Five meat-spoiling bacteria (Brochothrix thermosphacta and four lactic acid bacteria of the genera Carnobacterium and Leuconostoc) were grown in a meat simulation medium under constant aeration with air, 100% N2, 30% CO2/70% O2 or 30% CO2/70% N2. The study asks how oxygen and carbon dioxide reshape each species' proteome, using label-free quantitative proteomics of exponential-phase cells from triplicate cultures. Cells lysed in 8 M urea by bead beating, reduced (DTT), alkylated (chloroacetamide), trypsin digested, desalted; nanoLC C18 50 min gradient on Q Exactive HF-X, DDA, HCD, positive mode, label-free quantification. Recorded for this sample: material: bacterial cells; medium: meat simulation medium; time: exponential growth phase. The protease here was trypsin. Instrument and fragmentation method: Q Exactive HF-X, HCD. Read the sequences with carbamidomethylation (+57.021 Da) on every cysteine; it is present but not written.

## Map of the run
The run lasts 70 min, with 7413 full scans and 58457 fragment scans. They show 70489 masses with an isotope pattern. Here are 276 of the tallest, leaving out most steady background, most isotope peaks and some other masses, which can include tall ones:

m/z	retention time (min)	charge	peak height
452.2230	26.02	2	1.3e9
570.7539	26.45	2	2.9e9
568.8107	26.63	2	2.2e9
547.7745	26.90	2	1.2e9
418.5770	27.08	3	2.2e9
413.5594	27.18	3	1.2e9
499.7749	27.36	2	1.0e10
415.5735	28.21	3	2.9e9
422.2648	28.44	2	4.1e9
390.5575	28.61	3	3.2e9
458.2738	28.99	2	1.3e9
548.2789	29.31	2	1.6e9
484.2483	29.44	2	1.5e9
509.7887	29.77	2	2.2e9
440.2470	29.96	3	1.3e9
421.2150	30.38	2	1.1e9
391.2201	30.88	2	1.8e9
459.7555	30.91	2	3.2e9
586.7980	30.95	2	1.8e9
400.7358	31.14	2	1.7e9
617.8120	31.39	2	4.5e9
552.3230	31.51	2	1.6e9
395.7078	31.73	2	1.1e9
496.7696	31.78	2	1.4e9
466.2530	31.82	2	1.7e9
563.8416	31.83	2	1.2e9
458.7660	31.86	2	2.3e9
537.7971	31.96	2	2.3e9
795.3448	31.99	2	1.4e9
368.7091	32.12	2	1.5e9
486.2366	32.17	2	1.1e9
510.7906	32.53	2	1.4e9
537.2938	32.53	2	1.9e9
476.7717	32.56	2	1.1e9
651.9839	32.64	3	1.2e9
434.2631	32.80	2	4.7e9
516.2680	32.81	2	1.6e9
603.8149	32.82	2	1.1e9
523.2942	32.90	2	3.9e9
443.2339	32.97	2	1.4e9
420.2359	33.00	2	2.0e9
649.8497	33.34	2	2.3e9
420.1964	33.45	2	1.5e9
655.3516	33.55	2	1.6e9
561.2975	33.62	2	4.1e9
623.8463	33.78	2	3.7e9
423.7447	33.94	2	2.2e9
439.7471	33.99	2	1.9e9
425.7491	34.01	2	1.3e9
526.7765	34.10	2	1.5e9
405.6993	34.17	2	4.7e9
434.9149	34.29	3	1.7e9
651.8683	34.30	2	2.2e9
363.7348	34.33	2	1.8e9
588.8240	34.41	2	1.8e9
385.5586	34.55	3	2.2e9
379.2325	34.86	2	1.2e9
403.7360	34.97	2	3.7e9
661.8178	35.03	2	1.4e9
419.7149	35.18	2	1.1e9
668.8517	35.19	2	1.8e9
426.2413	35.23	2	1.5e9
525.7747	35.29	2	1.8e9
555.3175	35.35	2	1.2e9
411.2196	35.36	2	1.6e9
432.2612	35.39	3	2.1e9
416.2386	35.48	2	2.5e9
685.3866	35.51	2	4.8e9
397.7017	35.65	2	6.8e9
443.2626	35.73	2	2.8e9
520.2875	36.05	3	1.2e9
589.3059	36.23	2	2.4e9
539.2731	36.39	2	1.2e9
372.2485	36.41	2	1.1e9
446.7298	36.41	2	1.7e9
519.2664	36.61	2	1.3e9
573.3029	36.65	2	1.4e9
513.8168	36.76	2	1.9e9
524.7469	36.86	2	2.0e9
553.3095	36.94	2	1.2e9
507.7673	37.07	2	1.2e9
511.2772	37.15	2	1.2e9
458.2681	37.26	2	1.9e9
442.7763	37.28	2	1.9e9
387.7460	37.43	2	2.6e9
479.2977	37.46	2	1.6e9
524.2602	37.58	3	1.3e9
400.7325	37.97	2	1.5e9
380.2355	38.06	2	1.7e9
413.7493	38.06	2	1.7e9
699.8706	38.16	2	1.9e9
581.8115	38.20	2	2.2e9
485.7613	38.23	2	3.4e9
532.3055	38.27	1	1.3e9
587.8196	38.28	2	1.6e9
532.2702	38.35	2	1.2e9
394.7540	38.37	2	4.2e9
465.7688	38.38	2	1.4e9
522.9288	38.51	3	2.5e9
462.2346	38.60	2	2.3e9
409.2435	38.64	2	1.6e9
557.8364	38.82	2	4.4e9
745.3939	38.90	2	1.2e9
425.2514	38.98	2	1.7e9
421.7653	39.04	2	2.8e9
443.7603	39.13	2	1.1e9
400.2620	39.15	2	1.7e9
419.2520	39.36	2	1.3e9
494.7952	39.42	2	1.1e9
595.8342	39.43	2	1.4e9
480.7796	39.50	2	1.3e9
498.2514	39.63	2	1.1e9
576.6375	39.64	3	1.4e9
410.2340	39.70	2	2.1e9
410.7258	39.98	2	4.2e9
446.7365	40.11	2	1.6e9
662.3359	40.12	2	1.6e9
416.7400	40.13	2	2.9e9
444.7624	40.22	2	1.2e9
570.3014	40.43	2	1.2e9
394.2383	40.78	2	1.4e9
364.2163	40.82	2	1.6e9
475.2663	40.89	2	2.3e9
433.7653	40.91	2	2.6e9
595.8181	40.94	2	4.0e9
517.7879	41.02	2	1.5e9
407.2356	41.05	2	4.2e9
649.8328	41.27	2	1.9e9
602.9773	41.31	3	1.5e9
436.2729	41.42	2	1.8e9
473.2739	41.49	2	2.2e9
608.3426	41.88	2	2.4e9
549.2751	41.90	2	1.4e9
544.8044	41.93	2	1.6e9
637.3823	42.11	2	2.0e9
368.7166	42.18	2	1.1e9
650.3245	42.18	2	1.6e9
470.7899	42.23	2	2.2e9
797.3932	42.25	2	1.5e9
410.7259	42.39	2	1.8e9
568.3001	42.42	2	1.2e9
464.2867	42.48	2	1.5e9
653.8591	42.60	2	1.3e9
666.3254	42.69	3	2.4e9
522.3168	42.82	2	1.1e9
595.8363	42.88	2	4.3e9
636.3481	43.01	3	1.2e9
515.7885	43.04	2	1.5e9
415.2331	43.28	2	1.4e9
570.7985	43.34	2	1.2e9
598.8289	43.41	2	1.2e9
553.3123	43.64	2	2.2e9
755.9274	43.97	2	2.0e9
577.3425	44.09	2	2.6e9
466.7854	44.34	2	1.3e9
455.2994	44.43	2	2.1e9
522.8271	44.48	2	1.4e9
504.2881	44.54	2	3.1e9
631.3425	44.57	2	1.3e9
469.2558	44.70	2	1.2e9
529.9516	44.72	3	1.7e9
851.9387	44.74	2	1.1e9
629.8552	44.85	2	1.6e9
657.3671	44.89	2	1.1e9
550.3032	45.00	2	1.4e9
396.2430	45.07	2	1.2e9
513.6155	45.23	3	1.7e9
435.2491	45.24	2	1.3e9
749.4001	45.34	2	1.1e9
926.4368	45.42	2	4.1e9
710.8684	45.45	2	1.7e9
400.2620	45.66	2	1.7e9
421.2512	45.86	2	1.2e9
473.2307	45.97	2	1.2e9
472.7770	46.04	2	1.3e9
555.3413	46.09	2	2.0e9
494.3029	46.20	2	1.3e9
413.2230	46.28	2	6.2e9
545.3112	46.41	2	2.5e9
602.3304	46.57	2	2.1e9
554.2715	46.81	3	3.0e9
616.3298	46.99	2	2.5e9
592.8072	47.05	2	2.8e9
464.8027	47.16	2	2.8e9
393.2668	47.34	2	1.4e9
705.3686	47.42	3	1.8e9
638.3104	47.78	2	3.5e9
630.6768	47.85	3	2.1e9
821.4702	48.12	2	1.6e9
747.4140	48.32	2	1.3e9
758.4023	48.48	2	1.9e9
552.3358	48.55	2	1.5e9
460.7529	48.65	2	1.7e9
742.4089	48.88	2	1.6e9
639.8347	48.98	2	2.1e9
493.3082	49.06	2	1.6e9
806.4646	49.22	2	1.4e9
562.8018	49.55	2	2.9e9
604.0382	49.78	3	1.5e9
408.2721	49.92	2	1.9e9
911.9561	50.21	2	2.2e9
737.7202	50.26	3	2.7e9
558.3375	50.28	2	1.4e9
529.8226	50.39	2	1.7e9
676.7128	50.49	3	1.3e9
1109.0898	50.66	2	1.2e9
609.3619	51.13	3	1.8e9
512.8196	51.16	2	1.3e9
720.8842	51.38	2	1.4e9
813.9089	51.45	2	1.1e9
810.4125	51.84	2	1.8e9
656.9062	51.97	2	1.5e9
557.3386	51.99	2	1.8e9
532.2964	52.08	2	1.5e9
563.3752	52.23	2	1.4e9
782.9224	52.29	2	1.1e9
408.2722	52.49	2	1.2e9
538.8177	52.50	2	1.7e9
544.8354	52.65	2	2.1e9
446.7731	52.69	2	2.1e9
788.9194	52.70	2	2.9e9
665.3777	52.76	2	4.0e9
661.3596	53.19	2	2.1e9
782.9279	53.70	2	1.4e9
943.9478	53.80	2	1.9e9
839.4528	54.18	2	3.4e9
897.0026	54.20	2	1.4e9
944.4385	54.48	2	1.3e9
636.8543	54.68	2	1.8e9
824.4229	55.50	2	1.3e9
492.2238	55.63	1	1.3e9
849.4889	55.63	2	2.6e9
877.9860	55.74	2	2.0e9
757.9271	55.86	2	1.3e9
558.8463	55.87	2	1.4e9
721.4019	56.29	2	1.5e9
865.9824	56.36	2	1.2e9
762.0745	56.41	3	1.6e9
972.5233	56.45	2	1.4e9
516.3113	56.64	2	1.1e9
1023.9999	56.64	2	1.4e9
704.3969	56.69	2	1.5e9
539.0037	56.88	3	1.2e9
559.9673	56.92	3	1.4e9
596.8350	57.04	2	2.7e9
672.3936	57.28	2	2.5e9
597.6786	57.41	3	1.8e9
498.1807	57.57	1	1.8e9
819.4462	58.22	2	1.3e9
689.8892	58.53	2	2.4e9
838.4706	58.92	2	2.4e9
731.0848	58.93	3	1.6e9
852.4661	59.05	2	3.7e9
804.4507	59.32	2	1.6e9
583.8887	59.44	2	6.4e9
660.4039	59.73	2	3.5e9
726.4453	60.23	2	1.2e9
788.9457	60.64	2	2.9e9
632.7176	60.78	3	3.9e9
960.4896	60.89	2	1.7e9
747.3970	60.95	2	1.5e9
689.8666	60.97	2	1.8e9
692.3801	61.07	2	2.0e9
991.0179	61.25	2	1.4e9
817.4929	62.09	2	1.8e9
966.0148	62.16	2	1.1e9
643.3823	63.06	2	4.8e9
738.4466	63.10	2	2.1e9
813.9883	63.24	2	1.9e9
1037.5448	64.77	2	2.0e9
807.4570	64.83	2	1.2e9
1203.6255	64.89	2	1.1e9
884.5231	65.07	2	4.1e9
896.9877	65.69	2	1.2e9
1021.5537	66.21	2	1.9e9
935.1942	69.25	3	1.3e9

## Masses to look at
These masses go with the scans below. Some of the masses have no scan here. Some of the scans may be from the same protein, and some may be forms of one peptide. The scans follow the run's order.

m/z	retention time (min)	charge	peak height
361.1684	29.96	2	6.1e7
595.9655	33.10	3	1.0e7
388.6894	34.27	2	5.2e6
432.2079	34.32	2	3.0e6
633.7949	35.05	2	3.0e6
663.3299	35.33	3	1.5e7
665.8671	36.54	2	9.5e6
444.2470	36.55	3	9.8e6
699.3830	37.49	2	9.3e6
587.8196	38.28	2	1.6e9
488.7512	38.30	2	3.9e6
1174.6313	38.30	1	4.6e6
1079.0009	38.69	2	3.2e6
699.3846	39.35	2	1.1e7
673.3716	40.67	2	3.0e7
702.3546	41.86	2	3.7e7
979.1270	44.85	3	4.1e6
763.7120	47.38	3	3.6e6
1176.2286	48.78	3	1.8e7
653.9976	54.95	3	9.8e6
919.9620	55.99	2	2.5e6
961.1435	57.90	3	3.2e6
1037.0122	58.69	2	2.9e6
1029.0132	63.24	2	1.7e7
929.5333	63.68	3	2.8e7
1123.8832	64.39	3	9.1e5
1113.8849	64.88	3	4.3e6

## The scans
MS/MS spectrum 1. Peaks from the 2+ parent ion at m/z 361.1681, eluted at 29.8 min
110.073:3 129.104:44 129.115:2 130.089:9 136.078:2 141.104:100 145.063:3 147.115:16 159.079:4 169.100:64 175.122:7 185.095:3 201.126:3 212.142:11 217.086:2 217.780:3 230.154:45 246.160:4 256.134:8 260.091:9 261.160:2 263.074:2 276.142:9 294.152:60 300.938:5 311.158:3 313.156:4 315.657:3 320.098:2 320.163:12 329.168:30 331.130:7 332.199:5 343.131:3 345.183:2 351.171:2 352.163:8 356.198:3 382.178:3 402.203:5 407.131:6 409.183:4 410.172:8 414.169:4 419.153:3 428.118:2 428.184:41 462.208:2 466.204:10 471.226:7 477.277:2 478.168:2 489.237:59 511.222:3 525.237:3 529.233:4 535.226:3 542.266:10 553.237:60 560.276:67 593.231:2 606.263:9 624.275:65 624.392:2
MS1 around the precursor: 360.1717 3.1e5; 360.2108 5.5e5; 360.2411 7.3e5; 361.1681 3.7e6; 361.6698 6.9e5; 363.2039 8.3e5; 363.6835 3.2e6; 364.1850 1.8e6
Peak assignments: y1-18 at 129.104 | y1-17 at 130.089 | a2 at 141.104 | internal-SG at 145.063 | y1 at 147.115 | internal-AS at 159.079 | b2 at 169.100 | y2-64 at 230.154 | b3 at 256.134 | internal-SGD at 260.091 | internal-DM(ox) at 263.074 | y2-18 at 276.142 | y2 at 294.152 | b4 at 313.156 | internal-GDM(ox) at 320.098 | parent-64(2+) at 329.168 | internal-ASGD at 331.130 | y3-64 at 345.183 | parent-18(2+) at 352.163 | y4-64 at 402.203 | internal-SGDM(ox) at 407.131 | y3 at 409.183 | b5-18 at 410.172 | b5 at 428.184 | y4 at 466.204 | y5-64 at 489.237 | b6-64 at 511.222 | y5-18 at 535.226 | y5 at 553.237 | y6-64 at 560.276 | y6-18 at 606.263 | y6 at 624.275
Best hit: PASGDM(ox)K, confident

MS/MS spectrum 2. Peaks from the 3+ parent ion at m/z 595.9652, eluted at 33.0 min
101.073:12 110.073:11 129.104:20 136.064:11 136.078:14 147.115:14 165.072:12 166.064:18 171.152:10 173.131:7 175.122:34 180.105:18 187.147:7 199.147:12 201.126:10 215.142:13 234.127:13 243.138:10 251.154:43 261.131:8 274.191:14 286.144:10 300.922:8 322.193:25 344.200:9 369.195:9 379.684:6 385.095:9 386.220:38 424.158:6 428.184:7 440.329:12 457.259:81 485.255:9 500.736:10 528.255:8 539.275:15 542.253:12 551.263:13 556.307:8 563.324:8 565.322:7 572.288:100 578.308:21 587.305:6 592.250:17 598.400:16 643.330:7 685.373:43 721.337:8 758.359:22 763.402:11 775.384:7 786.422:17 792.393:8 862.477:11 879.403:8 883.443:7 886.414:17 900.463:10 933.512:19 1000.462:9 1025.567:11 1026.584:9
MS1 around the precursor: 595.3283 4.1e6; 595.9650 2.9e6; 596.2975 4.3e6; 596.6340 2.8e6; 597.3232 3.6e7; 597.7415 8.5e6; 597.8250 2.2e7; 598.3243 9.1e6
Peak assignments: immonium Q at 101.073 | immonium H at 110.073 | immonium Y at 136.078 | y1 at 175.122 | internal-TL-28 at 187.147 | internal-TL at 215.142 | b4-18(2+) at 234.127 | b2 at 251.154 | b3 at 322.193 | y3-17 at 369.195 | b7(2+) at 379.684 | y3 at 386.220 | y4 at 457.259 | b4 at 485.255 | b9(2+) at 500.736 | b10-18(2+) at 542.253 | b10(2+) at 551.263 | y5 at 572.288 | b6 at 643.330 | y6 at 685.373 | b7 at 758.359 | y7 at 786.422 | y8-17 at 883.443 | b8 at 886.414 | y8 at 900.463 | b9 at 1000.462
Best hit: IHAYTGDQNTLDAPNR, confident

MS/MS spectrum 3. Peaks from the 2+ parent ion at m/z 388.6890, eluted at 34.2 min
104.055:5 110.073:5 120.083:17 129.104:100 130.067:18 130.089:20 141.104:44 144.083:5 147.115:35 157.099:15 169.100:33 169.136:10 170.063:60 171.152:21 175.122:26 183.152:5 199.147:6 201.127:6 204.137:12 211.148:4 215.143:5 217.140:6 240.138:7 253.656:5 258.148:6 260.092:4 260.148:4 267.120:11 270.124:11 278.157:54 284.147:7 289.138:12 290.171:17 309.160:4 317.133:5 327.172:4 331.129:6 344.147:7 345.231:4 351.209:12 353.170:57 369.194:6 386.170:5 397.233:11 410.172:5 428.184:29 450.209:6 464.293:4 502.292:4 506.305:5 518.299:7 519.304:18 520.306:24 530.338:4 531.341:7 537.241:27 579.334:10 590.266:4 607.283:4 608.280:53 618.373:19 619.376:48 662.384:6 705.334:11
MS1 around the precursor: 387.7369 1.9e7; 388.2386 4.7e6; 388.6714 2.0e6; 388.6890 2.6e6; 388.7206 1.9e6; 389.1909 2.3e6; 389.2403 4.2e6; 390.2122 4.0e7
Peak assignments: immonium M at 104.055 | y1-18 at 129.104 | y1-17 at 130.089 | a2 at 141.104 | y1 at 147.115 | b2 at 169.100 | b3 at 240.138 | internal-SGD at 260.092 | y2-18 at 260.148 | y2 at 278.157 | b4-18 at 309.160 | b4 at 327.172 | internal-ASGD at 331.129 | y7(2+) at 353.170 | internal-PASGD at 428.184 | y4 at 450.209 | y5 at 537.241 | y6-18 at 590.266 | y6 at 608.280 | y7 at 705.334
Best hit: APASGDMK, confident

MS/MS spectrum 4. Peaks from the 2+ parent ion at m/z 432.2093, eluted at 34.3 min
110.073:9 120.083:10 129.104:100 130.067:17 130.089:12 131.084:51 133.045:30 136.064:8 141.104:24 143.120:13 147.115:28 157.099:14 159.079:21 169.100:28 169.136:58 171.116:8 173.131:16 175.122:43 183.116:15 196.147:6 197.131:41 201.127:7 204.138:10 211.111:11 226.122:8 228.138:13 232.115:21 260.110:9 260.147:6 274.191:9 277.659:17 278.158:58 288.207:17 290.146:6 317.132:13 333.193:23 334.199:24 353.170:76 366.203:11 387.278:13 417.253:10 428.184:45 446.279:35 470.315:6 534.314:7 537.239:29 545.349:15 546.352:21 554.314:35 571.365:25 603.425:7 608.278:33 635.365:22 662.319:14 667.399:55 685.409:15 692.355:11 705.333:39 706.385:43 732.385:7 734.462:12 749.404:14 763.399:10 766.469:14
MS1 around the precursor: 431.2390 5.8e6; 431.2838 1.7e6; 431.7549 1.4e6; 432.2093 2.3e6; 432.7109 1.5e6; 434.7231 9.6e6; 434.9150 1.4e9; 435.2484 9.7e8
Against scan 3, the neutral mass is about 87.04 Da heavier. The peaks in common include that scan's y1, y2, y5, y6, y7 and y7(2+).
Peak assignments: y1-18 at 129.104 | y1-17 at 130.089 | a2 at 131.084 | y1 at 147.115 | b2 at 159.079 | a3 at 228.138 | y2-18 at 260.147 | y2 at 278.158 | y7(2+) at 353.170 | internal-PASGD at 428.184 | y5 at 537.239 | y6 at 608.278 | y7 at 705.333
Best hit: SAPASGDMK, confident

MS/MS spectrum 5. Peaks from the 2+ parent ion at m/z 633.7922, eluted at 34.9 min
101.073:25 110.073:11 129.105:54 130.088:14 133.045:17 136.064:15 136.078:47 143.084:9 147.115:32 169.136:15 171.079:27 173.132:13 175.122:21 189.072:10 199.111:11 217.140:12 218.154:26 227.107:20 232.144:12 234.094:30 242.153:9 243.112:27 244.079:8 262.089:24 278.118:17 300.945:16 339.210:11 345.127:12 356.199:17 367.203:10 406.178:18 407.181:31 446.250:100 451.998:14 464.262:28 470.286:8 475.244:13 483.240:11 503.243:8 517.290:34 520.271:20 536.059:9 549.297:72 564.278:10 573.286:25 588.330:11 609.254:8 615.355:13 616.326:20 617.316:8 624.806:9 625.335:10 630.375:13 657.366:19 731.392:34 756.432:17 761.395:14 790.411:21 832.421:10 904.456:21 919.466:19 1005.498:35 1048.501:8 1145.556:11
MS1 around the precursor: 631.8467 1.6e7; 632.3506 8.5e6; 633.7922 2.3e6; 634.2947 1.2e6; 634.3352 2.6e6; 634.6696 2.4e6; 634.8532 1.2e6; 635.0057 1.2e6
Peak assignments: y1-18 at 129.105 | y1-17 at 130.088 | a1 at 133.045 | y1 at 147.115 | y2 at 218.154 | a2 at 234.094 | b2-18 at 244.079 | b2 at 262.089 | b3-18 at 345.127 | y4 at 446.250 | y5 at 517.290 | y6 at 630.375 | y7 at 790.411 | y8 at 904.456 | y9 at 1005.498
Best hit: CTTNCLAPMAK, confident

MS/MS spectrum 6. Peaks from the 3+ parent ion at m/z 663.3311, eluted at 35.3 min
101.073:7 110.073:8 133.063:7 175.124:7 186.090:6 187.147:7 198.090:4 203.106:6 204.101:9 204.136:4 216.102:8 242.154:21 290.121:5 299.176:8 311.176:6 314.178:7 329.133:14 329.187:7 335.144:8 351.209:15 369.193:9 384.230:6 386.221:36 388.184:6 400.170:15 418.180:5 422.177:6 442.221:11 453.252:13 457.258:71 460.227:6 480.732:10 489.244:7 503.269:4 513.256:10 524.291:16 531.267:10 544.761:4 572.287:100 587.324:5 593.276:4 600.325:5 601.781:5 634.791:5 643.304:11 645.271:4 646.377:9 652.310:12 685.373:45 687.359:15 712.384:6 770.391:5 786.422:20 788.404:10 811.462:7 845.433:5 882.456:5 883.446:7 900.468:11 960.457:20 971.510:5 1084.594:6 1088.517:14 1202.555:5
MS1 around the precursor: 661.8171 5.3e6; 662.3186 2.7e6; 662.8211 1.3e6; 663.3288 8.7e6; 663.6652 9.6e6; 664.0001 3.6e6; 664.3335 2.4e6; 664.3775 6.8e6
Compared with scan 2, the neutral mass is about 202.10 Da heavier. Shared peaks include that scan's y1, y3, y4, y5, y6, y7 and y8. Moved by the same mass: that scan's b2 to 453.252 (b4 here), b3 to 524.291 (b5 here), b4 to 687.359 (b6 here), b6 to 845.433 (b8 here), b7 to 960.457 (b9 here).
Peak assignments: immonium Q at 101.073 | immonium H at 110.073 | y1 at 175.124 | internal-NT-18 at 198.090 | b2 at 203.106 | internal-NT at 216.102 | internal-NTL-18 at 311.176 | internal-NTL at 329.187 | y3-17 at 369.193 | y3 at 386.221 | y8-17(2+) at 442.221 | b4 at 453.252 | y4 at 457.258 | b9(2+) at 480.732 | b5 at 524.291 | b10(2+) at 544.761 | y5 at 572.287 | b11-17(2+) at 593.276 | b11(2+) at 601.781 | b12-18(2+) at 643.304 | b12(2+) at 652.310 | y6 at 685.373 | b6 at 687.359 | b7-18 at 770.391 | y7 at 786.422 | b7 at 788.404 | b8 at 845.433 | y8-18 at 882.456 | y8-17 at 883.446 | y8 at 900.468 | b9 at 960.457 | b10 at 1088.517 | b11 at 1202.555
Best hit: TTIHAYTGDQNTLDAPNR, confident

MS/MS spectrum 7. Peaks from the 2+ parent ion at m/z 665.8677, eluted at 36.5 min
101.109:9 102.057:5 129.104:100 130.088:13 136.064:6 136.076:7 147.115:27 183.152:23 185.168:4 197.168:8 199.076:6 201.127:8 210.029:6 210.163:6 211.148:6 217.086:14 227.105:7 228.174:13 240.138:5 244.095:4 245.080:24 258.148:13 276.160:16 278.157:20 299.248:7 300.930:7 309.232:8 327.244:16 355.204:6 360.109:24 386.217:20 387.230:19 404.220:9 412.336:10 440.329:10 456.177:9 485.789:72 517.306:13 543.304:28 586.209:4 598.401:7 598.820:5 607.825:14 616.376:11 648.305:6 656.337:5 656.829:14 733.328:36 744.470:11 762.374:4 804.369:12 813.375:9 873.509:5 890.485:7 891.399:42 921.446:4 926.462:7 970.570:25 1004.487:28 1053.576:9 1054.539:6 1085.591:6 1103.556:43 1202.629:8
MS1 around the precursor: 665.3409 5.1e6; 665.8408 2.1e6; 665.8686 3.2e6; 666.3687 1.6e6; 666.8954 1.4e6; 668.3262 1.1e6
Peak assignments: a1 at 101.109 | y1-18 at 129.104 | y1-17 at 130.088 | y1 at 147.115 | b2-18 at 210.163 | b2-17 at 211.148 | b2 at 228.174 | internal-APA at 240.138 | internal-AS(fo)G at 244.095 | y2 at 278.157 | a3 at 299.248 | b3-18 at 309.232 | b3 at 327.244 | a4 at 412.336 | b4 at 440.329 | internal-PAS(fo)GD at 456.177 | b6 at 598.401 | y7 at 733.328 | y8 at 804.369 | y9 at 891.399 | y10 at 1004.487 | b11 at 1053.576 | y11 at 1103.556 | y12 at 1202.629
Best hit: KVVISAPAS(fo)GDMK, fairly confident

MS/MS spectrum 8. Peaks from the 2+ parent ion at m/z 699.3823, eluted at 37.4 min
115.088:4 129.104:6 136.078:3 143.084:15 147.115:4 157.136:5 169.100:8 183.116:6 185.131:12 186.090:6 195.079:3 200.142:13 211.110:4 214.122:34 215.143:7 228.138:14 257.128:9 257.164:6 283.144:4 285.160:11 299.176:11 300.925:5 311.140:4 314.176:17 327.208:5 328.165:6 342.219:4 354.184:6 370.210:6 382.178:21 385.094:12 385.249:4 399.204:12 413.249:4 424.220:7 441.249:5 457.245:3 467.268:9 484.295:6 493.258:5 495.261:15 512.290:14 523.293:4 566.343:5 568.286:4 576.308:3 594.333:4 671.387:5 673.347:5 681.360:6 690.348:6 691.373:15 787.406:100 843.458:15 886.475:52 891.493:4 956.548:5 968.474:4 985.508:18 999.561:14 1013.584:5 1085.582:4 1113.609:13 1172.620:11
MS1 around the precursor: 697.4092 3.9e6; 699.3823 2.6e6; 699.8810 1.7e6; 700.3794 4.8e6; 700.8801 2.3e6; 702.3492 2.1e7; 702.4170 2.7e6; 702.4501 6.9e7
Peak assignments: a2 at 115.088 | y1-18 at 129.104 | b2 at 143.084 | y1 at 147.115 | internal-AN at 186.090 | y2-18 at 200.142 | b3 at 214.122 | internal-NI at 228.138 | internal-AAN at 257.128 | a4 at 257.164 | b4 at 285.160 | internal-ANI at 299.176 | internal-NIV at 327.208 | internal-AAAN at 328.165 | b5-17 at 382.178 | b5 at 399.204 | y5-18 at 457.245 | a6 at 484.295 | b6-17 at 495.261 | b6 at 512.290 | y6 at 576.308 | b7-17 at 594.333 | y7 at 690.348 | y8 at 787.406 | y9 at 886.475 | y10 at 999.561 | y11 at 1113.609
Best hit: AAAANIVPNTT(fo)GAAK, tentative; else AAAANIVPNT(fo)TGAAK, doubtful

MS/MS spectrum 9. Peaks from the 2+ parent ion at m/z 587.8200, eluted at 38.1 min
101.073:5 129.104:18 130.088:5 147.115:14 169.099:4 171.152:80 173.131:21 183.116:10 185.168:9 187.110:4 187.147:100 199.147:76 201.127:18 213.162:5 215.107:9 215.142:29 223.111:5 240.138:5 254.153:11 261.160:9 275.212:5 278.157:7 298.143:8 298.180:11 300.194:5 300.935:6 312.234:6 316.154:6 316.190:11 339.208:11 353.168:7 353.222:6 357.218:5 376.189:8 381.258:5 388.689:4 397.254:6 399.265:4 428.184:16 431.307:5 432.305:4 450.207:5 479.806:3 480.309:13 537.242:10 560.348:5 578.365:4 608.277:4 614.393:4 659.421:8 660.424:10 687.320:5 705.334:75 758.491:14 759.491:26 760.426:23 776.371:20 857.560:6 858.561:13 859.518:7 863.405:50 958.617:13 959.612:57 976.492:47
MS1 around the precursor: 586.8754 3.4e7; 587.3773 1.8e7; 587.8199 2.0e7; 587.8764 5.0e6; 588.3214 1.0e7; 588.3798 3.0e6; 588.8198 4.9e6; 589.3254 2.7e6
Compared with scan 4, this peptide measures about 311.22 Da heavier. The peaks in common include that scan's y1, y2, y5, y6, y7 and y7(2+).
Peak assignments: y1-18 at 129.104 | y1-17 at 130.088 | y1 at 147.115 | internal-AP at 169.099 | a2 at 171.152 | internal-IS-28 at 173.131 | internal-IS-18 at 183.116 | internal-VI-28 at 185.168 | b2 at 199.147 | internal-IS at 201.127 | internal-VI at 213.162 | internal-APA at 240.138 | y2 at 278.157 | internal-VIS at 300.194 | b3 at 312.234 | y7(2+) at 353.168 | b4-18 at 381.258 | y8(2+) at 388.689 | b4 at 399.265 | internal-PASGD at 428.184 | y4 at 450.207 | y5 at 537.242 | y6 at 608.277 | y7-18 at 687.320 | y7 at 705.334 | y8 at 776.371 | y9 at 863.405 | y10 at 976.492
Best hit: VVISAPASGDMK, confident
Apparently also in the isolation window: TITVVVEGVKK/2 at m/z 586.88, with b2 at 215.142 | y2 at 275.212 | b3 at 316.190 | y4 at 431.307 | y5 at 560.348 | y6 at 659.421 | y7 at 758.491 | y8 at 857.560

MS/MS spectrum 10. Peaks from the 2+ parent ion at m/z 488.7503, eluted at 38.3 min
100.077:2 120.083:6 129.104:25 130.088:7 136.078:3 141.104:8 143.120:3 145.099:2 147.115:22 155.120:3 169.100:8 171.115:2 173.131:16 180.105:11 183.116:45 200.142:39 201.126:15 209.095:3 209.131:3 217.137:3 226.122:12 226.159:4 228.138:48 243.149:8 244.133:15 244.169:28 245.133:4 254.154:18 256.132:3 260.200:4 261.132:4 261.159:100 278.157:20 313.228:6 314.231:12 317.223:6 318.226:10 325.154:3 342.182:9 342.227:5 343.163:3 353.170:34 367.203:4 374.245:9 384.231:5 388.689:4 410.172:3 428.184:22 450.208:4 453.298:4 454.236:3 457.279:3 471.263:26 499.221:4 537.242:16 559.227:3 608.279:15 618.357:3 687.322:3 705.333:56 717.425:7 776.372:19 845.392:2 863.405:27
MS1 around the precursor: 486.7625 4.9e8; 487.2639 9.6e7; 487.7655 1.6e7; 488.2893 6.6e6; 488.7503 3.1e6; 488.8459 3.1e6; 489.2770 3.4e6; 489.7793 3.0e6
Compared with scan 4, the neutral mass is about 113.08 Da heavier. Shared peaks include that scan's y1, y2, y5, y6, y7 and y7(2+).
Peak assignments: y1-18 at 129.104 | y1-17 at 130.088 | internal-AP-28 at 141.104 | y1 at 147.115 | internal-AP at 169.100 | a2 at 173.131 | b2-18 at 183.116 | b2 at 201.126 | a3 at 244.169 | b3-18 at 254.154 | internal-SAP at 256.132 | y2-17 at 261.132 | y2 at 278.157 | y7(2+) at 353.170 | y8(2+) at 388.689 | internal-PASGD at 428.184 | y4 at 450.208 | y5 at 537.242 | internal-PASGDM at 559.227 | y6 at 608.279 | y7-18 at 687.322 | y7 at 705.333 | y8 at 776.372 | y9-18 at 845.392 | y9 at 863.405
Best hit: ISAPASGDMK, confident

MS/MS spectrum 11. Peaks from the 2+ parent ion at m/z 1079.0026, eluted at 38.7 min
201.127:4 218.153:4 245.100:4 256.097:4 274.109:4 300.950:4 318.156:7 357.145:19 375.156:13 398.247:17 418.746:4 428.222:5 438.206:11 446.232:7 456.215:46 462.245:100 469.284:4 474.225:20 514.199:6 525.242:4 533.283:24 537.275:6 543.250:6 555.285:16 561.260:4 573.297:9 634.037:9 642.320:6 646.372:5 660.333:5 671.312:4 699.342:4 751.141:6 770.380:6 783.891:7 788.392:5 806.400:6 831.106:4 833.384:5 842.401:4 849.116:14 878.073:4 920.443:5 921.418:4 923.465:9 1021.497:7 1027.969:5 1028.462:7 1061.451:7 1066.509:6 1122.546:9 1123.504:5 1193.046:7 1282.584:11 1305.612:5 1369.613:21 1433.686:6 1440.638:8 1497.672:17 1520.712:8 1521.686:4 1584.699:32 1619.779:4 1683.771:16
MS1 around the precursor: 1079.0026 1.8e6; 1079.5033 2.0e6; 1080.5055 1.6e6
Peak assignments: y2-17 at 201.127 | y2 at 218.153 | internal-PM(ox) at 245.100 | b3-18 at 256.097 | b3 at 274.109 | b4-18 at 357.145 | b4 at 375.156 | y4-64 at 398.247 | a5 at 446.232 | b5-18 at 456.215 | y4 at 462.245 | y5-64 at 469.284 | b5 at 474.225 | y5 at 533.283 | b6-18 at 555.285 | b6 at 573.297 | b7-18 at 642.320 | y6 at 646.372 | b7 at 660.333 | b8-18 at 699.342 | b9-18 at 770.380 | b9 at 788.392 | y7 at 806.400 | y16-18(2+) at 833.384 | y16(2+) at 842.401 | y8 at 920.443 | y9 at 1021.497 | y10 at 1122.546 | y11 at 1282.584 | y12-64 at 1305.612 | y12 at 1369.613 | y13 at 1440.638 | y14 at 1497.672 | y15-64 at 1520.712 | y15 at 1584.699 | y16-64 at 1619.779 | y16 at 1683.771
Best hit: GSETVVSGASCTTNCLAPM(ox)AK, fairly confident

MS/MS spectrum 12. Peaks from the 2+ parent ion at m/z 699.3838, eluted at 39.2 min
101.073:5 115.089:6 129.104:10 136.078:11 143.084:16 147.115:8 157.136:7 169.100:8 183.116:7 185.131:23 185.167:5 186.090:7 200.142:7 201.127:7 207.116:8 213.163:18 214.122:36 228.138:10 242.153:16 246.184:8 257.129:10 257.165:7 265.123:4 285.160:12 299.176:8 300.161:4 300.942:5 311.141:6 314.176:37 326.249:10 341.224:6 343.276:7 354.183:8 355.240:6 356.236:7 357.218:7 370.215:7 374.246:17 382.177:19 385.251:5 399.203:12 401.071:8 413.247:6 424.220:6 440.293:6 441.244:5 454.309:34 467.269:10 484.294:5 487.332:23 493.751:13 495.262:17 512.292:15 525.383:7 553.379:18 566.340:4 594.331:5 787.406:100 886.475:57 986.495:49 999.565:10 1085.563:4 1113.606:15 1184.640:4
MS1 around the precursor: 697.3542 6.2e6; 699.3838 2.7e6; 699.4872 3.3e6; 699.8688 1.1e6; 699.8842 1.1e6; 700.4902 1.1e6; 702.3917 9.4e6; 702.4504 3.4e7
Peak assignments: a2 at 115.089 | y1-18 at 129.104 | b2 at 143.084 | y1 at 147.115 | y2-18 at 200.142 | y2-17 at 201.127 | b3 at 214.122 | internal-AAN at 257.129 | a4 at 257.165 | b4 at 285.160 | internal-ANI at 299.176 | internal-AANI at 370.215 | b5-17 at 382.177 | b5 at 399.203 | a6 at 484.294 | b6-17 at 495.262 | b6 at 512.292 | b7-17 at 594.331 | y8 at 787.406 | y9 at 886.475 | y10 at 999.565 | y11 at 1113.606 | y12 at 1184.640
Best hit: AAAANIVPNT(fo)TGAAK, tentative; else AAAANIVPNTT(fo)GAAK, tentative

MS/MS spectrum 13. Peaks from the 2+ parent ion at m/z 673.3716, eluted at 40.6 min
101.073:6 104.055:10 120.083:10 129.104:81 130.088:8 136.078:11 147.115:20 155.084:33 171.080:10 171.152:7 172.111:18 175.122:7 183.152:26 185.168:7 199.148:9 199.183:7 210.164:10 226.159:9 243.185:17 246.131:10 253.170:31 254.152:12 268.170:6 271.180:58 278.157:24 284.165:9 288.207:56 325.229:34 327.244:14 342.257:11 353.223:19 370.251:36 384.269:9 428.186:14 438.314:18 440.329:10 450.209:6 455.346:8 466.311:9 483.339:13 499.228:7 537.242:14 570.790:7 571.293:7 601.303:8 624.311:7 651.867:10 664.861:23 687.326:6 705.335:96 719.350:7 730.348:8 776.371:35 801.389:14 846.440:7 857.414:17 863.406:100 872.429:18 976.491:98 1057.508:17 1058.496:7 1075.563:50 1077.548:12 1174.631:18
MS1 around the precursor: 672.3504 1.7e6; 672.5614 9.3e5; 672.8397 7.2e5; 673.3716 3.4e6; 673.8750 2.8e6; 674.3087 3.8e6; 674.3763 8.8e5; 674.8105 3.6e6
Against scan 9, this peptide measures about 171.10 Da heavier. Recurring here: scan 9's y1, y2, y4, y5, y7, y8, y9 and y10. Moved by the same mass: that scan's b2 to 370.251 (b3 here), b3 to 483.339 (b4 here).
Peak assignments: immonium M at 104.055 | y1-18 at 129.104 | y1-17 at 130.088 | y1 at 147.115 | internal-VV-28 at 171.152 | b1 at 172.111 | internal-VV at 199.148 | a2 at 243.185 | b2-18 at 253.170 | b2-17 at 254.152 | b2 at 271.180 | y2 at 278.157 | a3 at 342.257 | b3-17 at 353.223 | b3 at 370.251 | internal-PASGD at 428.186 | y4 at 450.209 | b4-17 at 466.311 | b4 at 483.339 | y5 at 537.242 | parent-17(2+) at 664.861 | y7-18 at 687.326 | y7 at 705.335 | y8 at 776.371 | y9 at 863.406 | y10 at 976.491 | y11 at 1075.563 | y12 at 1174.631
Best hit: (carb)-KVVISAPASGDMK, fairly confident

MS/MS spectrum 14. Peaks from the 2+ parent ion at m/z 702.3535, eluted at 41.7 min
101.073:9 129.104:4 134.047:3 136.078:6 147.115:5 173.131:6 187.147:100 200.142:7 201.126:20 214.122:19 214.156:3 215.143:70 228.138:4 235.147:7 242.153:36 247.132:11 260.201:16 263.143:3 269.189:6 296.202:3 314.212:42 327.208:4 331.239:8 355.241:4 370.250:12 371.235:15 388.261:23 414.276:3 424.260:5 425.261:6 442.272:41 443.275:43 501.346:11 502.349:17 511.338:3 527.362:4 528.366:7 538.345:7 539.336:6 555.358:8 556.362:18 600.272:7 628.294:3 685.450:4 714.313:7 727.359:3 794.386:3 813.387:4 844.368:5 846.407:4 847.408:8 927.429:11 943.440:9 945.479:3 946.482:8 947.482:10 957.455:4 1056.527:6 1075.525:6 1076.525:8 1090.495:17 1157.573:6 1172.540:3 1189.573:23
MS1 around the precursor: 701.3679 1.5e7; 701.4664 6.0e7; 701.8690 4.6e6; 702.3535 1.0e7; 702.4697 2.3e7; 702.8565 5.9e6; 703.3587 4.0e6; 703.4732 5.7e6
Peak assignments: y1 at 134.047 | immonium Y at 136.078 | a2 at 187.147 | b2 at 215.143 | y2 at 247.132 | b3-18 at 296.202 | b3 at 314.212 | y5 at 600.272 | y6 at 714.313 | y7 at 813.387 | y8 at 927.429 | y9 at 1090.495 | b10 at 1157.573 | y10-17 at 1172.540 | y10 at 1189.573
Best hit: TIVYNVNHSELD, confident

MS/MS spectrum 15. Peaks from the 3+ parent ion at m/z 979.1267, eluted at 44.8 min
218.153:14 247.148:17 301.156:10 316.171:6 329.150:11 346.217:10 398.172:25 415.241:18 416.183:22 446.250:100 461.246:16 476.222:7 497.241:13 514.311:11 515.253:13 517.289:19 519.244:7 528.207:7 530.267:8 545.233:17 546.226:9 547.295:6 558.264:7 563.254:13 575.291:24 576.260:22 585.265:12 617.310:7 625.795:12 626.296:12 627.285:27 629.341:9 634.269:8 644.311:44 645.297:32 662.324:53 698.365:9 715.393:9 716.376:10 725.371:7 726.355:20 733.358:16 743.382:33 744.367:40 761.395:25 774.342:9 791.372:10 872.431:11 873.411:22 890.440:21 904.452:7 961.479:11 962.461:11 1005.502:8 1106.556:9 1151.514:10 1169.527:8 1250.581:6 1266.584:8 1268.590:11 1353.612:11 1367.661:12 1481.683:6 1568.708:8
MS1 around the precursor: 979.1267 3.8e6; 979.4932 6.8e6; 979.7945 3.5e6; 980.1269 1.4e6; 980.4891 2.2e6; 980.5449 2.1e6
Compared with scan 5, this peptide measures about 1668.79 Da heavier. The peaks in common include that scan's y2, y4, y5, y8 and y9.
Peak assignments: y2 at 218.153 | y4 at 446.250 | y5 at 517.289 | b11-18(2+) at 576.260 | b11(2+) at 585.265 | b12-18(2+) at 625.795 | b12-18(2+) iso1 at 626.296 | y8 at 904.452 | y9 at 1005.502 | y10 at 1106.556 | b11-18 at 1151.514 | b11 at 1169.527 | b12-18 at 1250.581 | y11 at 1266.584 | b12 at 1268.590 | y12 at 1353.612 | b13 at 1367.661 | y14 at 1481.683 | y15 at 1568.708
Best hit: VNHSELDGSETVVSGASCTTNCLAPMAK, fairly confident

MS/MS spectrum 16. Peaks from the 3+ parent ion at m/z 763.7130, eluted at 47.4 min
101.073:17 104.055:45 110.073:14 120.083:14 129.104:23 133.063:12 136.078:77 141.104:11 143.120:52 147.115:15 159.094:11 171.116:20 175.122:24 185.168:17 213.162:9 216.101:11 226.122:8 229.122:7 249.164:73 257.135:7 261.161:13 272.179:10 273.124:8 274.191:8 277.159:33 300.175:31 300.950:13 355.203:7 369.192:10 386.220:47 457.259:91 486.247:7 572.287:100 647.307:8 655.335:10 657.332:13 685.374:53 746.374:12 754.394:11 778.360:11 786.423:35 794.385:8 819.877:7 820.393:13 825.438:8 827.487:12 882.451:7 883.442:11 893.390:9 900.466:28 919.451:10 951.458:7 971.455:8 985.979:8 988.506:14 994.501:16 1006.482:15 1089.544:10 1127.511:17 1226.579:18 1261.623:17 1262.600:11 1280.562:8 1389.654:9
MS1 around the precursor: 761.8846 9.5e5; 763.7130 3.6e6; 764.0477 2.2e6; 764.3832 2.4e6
Against scan 6, this peptide measures about 301.15 Da heavier. Shared peaks include that scan's y1, y3, y4, y5, y6, y7 and y8. Moved by the same mass: that scan's b4 to 754.394 (b7 here), b5 to 825.438 (b8 here), b6 to 988.506 (b9 here), b7 to 1089.544 (b10 here), b10 to 1389.654 (b13 here).
Peak assignments: immonium Q at 101.073 | immonium M at 104.055 | immonium H at 110.073 | immonium Y at 136.078 | a2 at 143.120 | b2 at 171.116 | y1 at 175.122 | internal-NT at 216.101 | internal-LD at 229.122 | y3-17 at 369.192 | y3 at 386.220 | y4 at 457.259 | b5-18 at 486.247 | y5 at 572.287 | y6 at 685.374 | b7 at 754.394 | y7 at 786.423 | b8 at 825.438 | y8-18 at 882.451 | y8-17 at 883.442 | y8 at 900.466 | y18-17(2+) at 985.979 | b9 at 988.506 | y18(2+) at 994.501 | b10 at 1089.544 | b13 at 1389.654
Best hit: GLMTTIHAYTGDQNTLDAPNR, confident

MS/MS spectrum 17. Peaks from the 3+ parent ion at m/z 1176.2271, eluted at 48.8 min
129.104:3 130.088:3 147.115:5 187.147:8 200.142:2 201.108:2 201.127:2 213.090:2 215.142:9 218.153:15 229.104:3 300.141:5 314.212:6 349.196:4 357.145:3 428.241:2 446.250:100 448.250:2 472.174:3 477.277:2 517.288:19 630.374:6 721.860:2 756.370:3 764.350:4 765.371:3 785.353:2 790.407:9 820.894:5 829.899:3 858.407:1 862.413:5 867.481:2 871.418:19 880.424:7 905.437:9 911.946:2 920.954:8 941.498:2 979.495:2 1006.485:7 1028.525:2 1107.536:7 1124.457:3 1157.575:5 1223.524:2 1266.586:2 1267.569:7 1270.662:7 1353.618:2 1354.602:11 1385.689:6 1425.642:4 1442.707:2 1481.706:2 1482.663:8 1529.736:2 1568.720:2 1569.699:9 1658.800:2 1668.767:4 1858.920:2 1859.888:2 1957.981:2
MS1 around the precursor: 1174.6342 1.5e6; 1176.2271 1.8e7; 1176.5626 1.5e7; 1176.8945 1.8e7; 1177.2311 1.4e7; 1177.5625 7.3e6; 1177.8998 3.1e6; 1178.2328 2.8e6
Relative to scan 15, the neutral mass is about 591.30 Da heavier. Recurring here: that scan's y2, y4 and y5.
Peak assignments: y1-18 at 129.104 | y1-17 at 130.088 | y1 at 147.115 | a2 at 187.147 | y2-18 at 200.142 | internal-PM-28 at 201.108 | y2-17 at 201.127 | b2 at 215.142 | y2 at 218.153 | internal-PM at 229.104 | internal-APM at 300.141 | b3 at 314.212 | y3 at 349.196 | y4-18 at 428.241 | y4 at 446.250 | b4 at 477.277 | y5 at 517.288 | y6 at 630.374 | b13(2+) at 721.860 | b14-18(2+) at 756.370 | b14(2+) at 765.371 | y15(2+) at 785.353 | y7 at 790.407 | b15-18(2+) at 820.894 | b15(2+) at 829.899 | b16-18(2+) at 871.418 | b16(2+) at 880.424 | y8 at 905.437 | b17-18(2+) at 920.954 | b8 at 941.498 | b18(2+) at 979.495 | y9 at 1006.485 | b9 at 1028.525 | y10 at 1107.536 | b10 at 1157.575 | y11 at 1267.569 | b11 at 1270.662 | y26-17(2+) at 1353.618 | y12 at 1354.602 | b12 at 1385.689 | y13 at 1425.642 | b13 at 1442.707 | y14 at 1482.663 | b14 at 1529.736 | y15 at 1569.699 | b15 at 1658.800 | y16 at 1668.767 | b17 at 1858.920 | b18 at 1957.981
Best hit: TIVYNVNHSELDGSETVVSGASCTTN(deam)CLAPMAK, confident

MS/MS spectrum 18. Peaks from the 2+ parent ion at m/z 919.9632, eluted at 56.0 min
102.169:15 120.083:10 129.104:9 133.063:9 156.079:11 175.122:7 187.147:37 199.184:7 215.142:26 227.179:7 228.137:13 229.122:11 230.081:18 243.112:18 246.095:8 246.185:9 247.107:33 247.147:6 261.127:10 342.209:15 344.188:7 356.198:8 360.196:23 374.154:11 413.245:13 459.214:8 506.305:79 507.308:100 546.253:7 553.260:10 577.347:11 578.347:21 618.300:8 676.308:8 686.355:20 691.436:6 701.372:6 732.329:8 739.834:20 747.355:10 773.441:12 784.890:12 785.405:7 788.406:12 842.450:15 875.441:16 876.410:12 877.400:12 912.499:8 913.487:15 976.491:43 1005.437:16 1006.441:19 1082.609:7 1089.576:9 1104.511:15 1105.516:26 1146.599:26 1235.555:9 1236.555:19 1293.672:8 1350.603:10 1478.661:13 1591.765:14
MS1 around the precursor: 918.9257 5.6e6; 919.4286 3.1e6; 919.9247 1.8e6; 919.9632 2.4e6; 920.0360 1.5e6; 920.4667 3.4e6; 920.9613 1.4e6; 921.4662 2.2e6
Peak assignments: immonium F at 120.083 | y1 at 156.079 | a2 at 187.147 | b2 at 215.142 | b3 at 344.188 | b4 at 459.214 | b5 at 546.253 | y5 at 618.300 | b7-18 at 732.329 | y7 at 788.406 | y8 at 875.441 | y9 at 976.491 | y10 at 1089.576 | y11 at 1146.599 | y12 at 1293.672
Best hit: TLEDSFGITSGLM(ox)TTIH, confident

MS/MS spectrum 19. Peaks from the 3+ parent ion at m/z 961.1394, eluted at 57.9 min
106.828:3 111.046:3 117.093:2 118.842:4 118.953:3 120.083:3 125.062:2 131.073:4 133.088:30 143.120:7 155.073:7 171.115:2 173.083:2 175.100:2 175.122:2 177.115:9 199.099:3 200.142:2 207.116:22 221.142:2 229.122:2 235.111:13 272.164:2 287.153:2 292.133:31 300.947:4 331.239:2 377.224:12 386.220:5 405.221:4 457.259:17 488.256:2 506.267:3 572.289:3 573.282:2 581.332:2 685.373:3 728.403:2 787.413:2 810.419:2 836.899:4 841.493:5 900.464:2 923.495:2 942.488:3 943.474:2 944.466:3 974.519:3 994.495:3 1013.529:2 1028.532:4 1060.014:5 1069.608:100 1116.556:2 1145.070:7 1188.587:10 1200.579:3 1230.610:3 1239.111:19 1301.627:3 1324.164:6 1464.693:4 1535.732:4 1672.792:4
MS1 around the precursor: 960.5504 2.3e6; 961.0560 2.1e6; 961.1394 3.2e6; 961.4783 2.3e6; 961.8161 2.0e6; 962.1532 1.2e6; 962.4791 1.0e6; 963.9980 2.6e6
Relative to scan 16, this peptide measures about 592.28 Da heavier. The peaks in common include that scan's y1, y3, y4, y5, y6, y8 and y18(2+).
Peak assignments: immonium F at 120.083 | internal-GI-28 at 143.120 | internal-GI at 171.115 | y1 at 175.122 | a2 at 207.116 | internal-LD at 229.122 | b2 at 235.111 | internal-GIT at 272.164 | b3 at 292.133 | a4 at 377.224 | y3 at 386.220 | b4 at 405.221 | y4 at 457.259 | b5-18 at 488.256 | b5 at 506.267 | y5 at 572.289 | y6 at 685.373 | y15(2+) at 836.899 | y8 at 900.464 | y18(2+) at 994.495 | y9 at 1028.532 | y19(2+) at 1060.014 | y20(2+) at 1116.556 | y21(2+) at 1145.070 | y22(2+) at 1188.587 | y11 at 1200.579 | y23(2+) at 1239.111 | y12 at 1301.627 | y25(2+) at 1324.164 | y13 at 1464.693 | y14 at 1535.732 | y15 at 1672.792
Best hit: SFGITSGLMTTIHAYTGDQNTLDAPNR, confident

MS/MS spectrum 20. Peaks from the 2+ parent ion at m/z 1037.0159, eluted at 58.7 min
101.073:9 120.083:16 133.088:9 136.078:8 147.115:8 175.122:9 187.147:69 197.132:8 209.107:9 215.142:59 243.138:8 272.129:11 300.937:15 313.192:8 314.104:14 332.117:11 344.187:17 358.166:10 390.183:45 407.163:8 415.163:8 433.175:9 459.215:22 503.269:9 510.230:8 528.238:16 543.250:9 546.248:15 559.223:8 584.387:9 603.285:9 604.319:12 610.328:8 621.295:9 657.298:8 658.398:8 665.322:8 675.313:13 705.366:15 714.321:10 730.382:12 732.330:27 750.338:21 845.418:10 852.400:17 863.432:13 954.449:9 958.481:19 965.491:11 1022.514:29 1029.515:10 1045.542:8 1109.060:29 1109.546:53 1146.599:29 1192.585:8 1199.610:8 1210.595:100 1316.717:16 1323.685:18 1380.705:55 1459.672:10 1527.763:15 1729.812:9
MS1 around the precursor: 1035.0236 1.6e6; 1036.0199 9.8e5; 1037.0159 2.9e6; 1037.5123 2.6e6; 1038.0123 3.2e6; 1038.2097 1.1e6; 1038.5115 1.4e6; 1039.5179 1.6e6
Against scan 18, this peptide measures about 234.11 Da heavier. Shared peaks include scan 18's b2, b3, b4 and b5. Shifted by that mass: that scan's y1 to 390.183 (y3 here), y5 to 852.400 (y7 here), y7 to 1022.514 (y9 here), y8 to 1109.546 (y10 here), y9 to 1210.595 (y11 here).
Peak assignments: immonium F at 120.083 | immonium Y at 136.078 | a2 at 187.147 | b2-18 at 197.132 | internal-HA at 209.107 | b2 at 215.142 | internal-LE at 243.138 | b3 at 344.187 | internal-LED at 358.166 | y3 at 390.183 | internal-DSFG at 407.163 | b4 at 459.215 | y4 at 503.269 | b5-18 at 528.238 | b5 at 546.248 | y5 at 604.319 | b6-18 at 675.313 | y6 at 705.366 | b7-18 at 732.330 | b7 at 750.338 | b8-18 at 845.418 | y7 at 852.400 | b8 at 863.432 | y8 at 965.491 | y9 at 1022.514 | y10-64 at 1045.542 | y10 at 1109.546 | y11-64 at 1146.599 | y11-18 at 1192.585 | y11 at 1210.595 | y12 at 1323.685 | y13 at 1380.705 | y14 at 1527.763
Best hit: TLEDSFGITSGLM(ox)TTIHAY, confident

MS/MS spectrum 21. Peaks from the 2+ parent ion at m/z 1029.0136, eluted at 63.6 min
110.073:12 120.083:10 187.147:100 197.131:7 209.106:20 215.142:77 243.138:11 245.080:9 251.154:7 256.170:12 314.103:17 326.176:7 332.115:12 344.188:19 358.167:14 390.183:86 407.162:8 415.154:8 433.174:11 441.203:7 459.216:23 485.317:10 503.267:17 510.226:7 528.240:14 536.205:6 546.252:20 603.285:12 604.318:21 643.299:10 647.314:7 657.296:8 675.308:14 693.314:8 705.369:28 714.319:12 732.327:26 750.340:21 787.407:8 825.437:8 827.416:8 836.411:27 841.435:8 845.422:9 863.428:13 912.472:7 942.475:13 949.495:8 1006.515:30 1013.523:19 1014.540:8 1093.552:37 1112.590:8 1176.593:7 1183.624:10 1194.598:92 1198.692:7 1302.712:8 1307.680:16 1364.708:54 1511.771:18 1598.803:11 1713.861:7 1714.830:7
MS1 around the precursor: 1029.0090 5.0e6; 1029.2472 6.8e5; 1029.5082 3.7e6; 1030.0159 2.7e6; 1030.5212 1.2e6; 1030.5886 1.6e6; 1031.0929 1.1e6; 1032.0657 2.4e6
Relative to scan 20, this peptide measures about 16.00 Da lighter. Shared peaks include that scan's b4, b5, b7, b8, y3, y4, y5 and y6. Moved by the same mass: scan 20's y7 to 836.411, y8 to 949.495, y9 to 1006.515, y10 to 1093.552, y11 to 1194.598.
Peak assignments: immonium H at 110.073 | immonium F at 120.083 | a2 at 187.147 | b2-18 at 197.131 | internal-HA at 209.106 | b2 at 215.142 | internal-LE at 243.138 | internal-ED at 245.080 | internal-IH at 251.154 | internal-EDS-18 at 314.103 | b3-18 at 326.176 | internal-EDS at 332.115 | b3 at 344.188 | internal-LED at 358.167 | y3 at 390.183 | internal-DSFG at 407.162 | b4-18 at 441.203 | b4 at 459.216 | y4 at 503.267 | b5-18 at 528.240 | b5 at 546.252 | y5 at 604.318 | b6-18 at 675.308 | b6 at 693.314 | y6 at 705.369 | b7-18 at 732.327 | b7 at 750.340 | y7 at 836.411 | b8-18 at 845.422 | b8 at 863.428 | y8 at 949.495 | y9 at 1006.515 | y10 at 1093.552 | y11-18 at 1176.593 | y11 at 1194.598 | y12 at 1307.680 | y13 at 1364.708 | y14 at 1511.771 | y15 at 1598.803
Best hit: TLEDSFGITSGLMTTIHAY, confident

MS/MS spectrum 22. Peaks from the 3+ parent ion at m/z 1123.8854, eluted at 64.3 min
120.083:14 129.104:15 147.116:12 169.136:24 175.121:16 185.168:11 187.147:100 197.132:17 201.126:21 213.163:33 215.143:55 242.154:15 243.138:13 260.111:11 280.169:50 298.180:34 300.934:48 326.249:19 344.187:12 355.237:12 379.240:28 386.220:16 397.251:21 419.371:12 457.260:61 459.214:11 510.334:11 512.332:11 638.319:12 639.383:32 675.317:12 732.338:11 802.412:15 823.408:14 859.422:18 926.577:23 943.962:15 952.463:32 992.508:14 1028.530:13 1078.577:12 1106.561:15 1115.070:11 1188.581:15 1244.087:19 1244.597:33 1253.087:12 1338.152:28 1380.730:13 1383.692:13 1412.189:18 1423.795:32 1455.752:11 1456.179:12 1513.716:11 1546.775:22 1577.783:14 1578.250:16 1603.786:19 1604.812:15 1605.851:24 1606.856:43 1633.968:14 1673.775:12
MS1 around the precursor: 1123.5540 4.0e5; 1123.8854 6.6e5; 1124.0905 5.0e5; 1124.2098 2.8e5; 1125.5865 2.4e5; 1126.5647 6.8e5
Peak assignments: no ion series assigned
Best hit: no reliable match

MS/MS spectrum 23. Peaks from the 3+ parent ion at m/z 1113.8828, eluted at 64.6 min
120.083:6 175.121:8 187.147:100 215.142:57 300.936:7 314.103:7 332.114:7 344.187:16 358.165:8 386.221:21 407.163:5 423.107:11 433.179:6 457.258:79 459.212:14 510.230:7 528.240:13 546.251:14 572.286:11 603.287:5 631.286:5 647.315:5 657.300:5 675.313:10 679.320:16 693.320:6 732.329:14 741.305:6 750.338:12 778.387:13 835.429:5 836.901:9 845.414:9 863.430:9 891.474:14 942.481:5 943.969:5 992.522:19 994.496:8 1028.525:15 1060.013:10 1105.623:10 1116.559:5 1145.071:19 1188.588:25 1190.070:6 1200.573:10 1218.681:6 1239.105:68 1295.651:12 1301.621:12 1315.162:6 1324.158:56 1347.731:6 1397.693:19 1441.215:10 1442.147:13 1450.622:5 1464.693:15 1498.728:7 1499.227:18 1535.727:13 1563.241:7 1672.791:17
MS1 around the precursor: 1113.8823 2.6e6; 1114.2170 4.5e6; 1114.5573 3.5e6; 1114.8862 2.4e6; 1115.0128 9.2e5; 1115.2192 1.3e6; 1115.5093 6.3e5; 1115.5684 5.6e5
Relative to scan 19, the neutral mass is about 458.23 Da heavier. Shared peaks include scan 19's y15(2+), y18(2+), y19(2+), y20(2+), y21(2+), y22(2+), y23(2+) and y25(2+).
Peak assignments: immonium F at 120.083 | y1 at 175.121 | a2 at 187.147 | b2 at 215.142 | internal-EDS-18 at 314.103 | internal-EDS at 332.114 | b3 at 344.187 | internal-LED at 358.165 | y3 at 386.221 | internal-DSFG at 407.163 | y4 at 457.258 | b4 at 459.212 | b5-18 at 528.240 | b5 at 546.251 | y5 at 572.286 | b6-18 at 675.313 | b6 at 693.320 | b7-18 at 732.329 | b7 at 750.338 | a8 at 835.429 | y15(2+) at 836.901 | b8-18 at 845.414 | b8 at 863.430 | y17(2+) at 943.969 | y18(2+) at 994.496 | y9 at 1028.525 | y19(2+) at 1060.013 | y20(2+) at 1116.559 | y21(2+) at 1145.071 | y22(2+) at 1188.588 | y11 at 1200.573 | y23(2+) at 1239.105 | y24(2+) at 1295.651 | y12 at 1301.621 | y25-18(2+) at 1315.162 | y25(2+) at 1324.158 | y26(2+) at 1397.693 | y27(2+) at 1441.215 | y13 at 1464.693 | y28(2+) at 1498.728 | y28(2+) iso1 at 1499.227 | y14 at 1535.727 | y29(2+) at 1563.241 | y15 at 1672.791
Best hit: TLEDSFGITSGLMTTIHAYTGDQNTLDAPNR, confident

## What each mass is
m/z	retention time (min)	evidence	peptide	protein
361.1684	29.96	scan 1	PASGDM(ox)K	gap
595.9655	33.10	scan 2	IHAYTGDQNTLDAPNR	gap
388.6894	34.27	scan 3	APASGDMK	gap
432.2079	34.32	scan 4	SAPASGDMK	gap
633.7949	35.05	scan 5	CTTNCLAPMAK	gap
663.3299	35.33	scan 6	TTIHAYTGDQNTLDAPNR	gap
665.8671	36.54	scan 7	KVVISAPAS(fo)GDMK	gap
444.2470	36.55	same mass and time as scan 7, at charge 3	KVVISAPAS(fo)GDMK	gap
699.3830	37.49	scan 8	AAAANIVPNTT(fo)GAAK (site uncertain)	gap
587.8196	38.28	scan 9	VVISAPASGDMK	gap
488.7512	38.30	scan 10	ISAPASGDMK	gap
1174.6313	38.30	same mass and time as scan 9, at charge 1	VVISAPASGDMK	gap
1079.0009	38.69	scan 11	GSETVVSGASCTTNCLAPM(ox)AK	gap
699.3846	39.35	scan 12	AAAANIVPNT(fo)TGAAK (site uncertain)	gap
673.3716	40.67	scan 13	(carb)-KVVISAPASGDMK	gap
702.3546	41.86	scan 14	TIVYNVNHSELD	gap
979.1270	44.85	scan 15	VNHSELDGSETVVSGASCTTNCLAPMAK	gap
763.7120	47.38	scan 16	GLMTTIHAYTGDQNTLDAPNR	gap
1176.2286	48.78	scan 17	TIVYNVNHSELDGSETVVSGASCTTN(deam)CLAPMAK	gap
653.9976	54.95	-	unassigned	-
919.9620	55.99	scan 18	TLEDSFGITSGLM(ox)TTIH	gap
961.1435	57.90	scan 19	SFGITSGLMTTIHAYTGDQNTLDAPNR	gap
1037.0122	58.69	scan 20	TLEDSFGITSGLM(ox)TTIHAY	gap
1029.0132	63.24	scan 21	TLEDSFGITSGLMTTIHAY	gap
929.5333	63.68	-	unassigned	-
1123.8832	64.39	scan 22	unassigned	-
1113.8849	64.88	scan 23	TLEDSFGITSGLMTTIHAYTGDQNTLDAPNR	gap

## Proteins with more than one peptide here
- Scans 1, 2, 3, 4, 5, 6, 7, 8, 9, 10, 11, 12, 13, 14, 15, 16, 17, 18, 19, 20, 21 and 23: 19 peptides of Glyceraldehyde-3-phosphate dehydrogenase (gap, A0A1D2K175). These scans cover residues 116-192 and 201-215 of its 338 residues.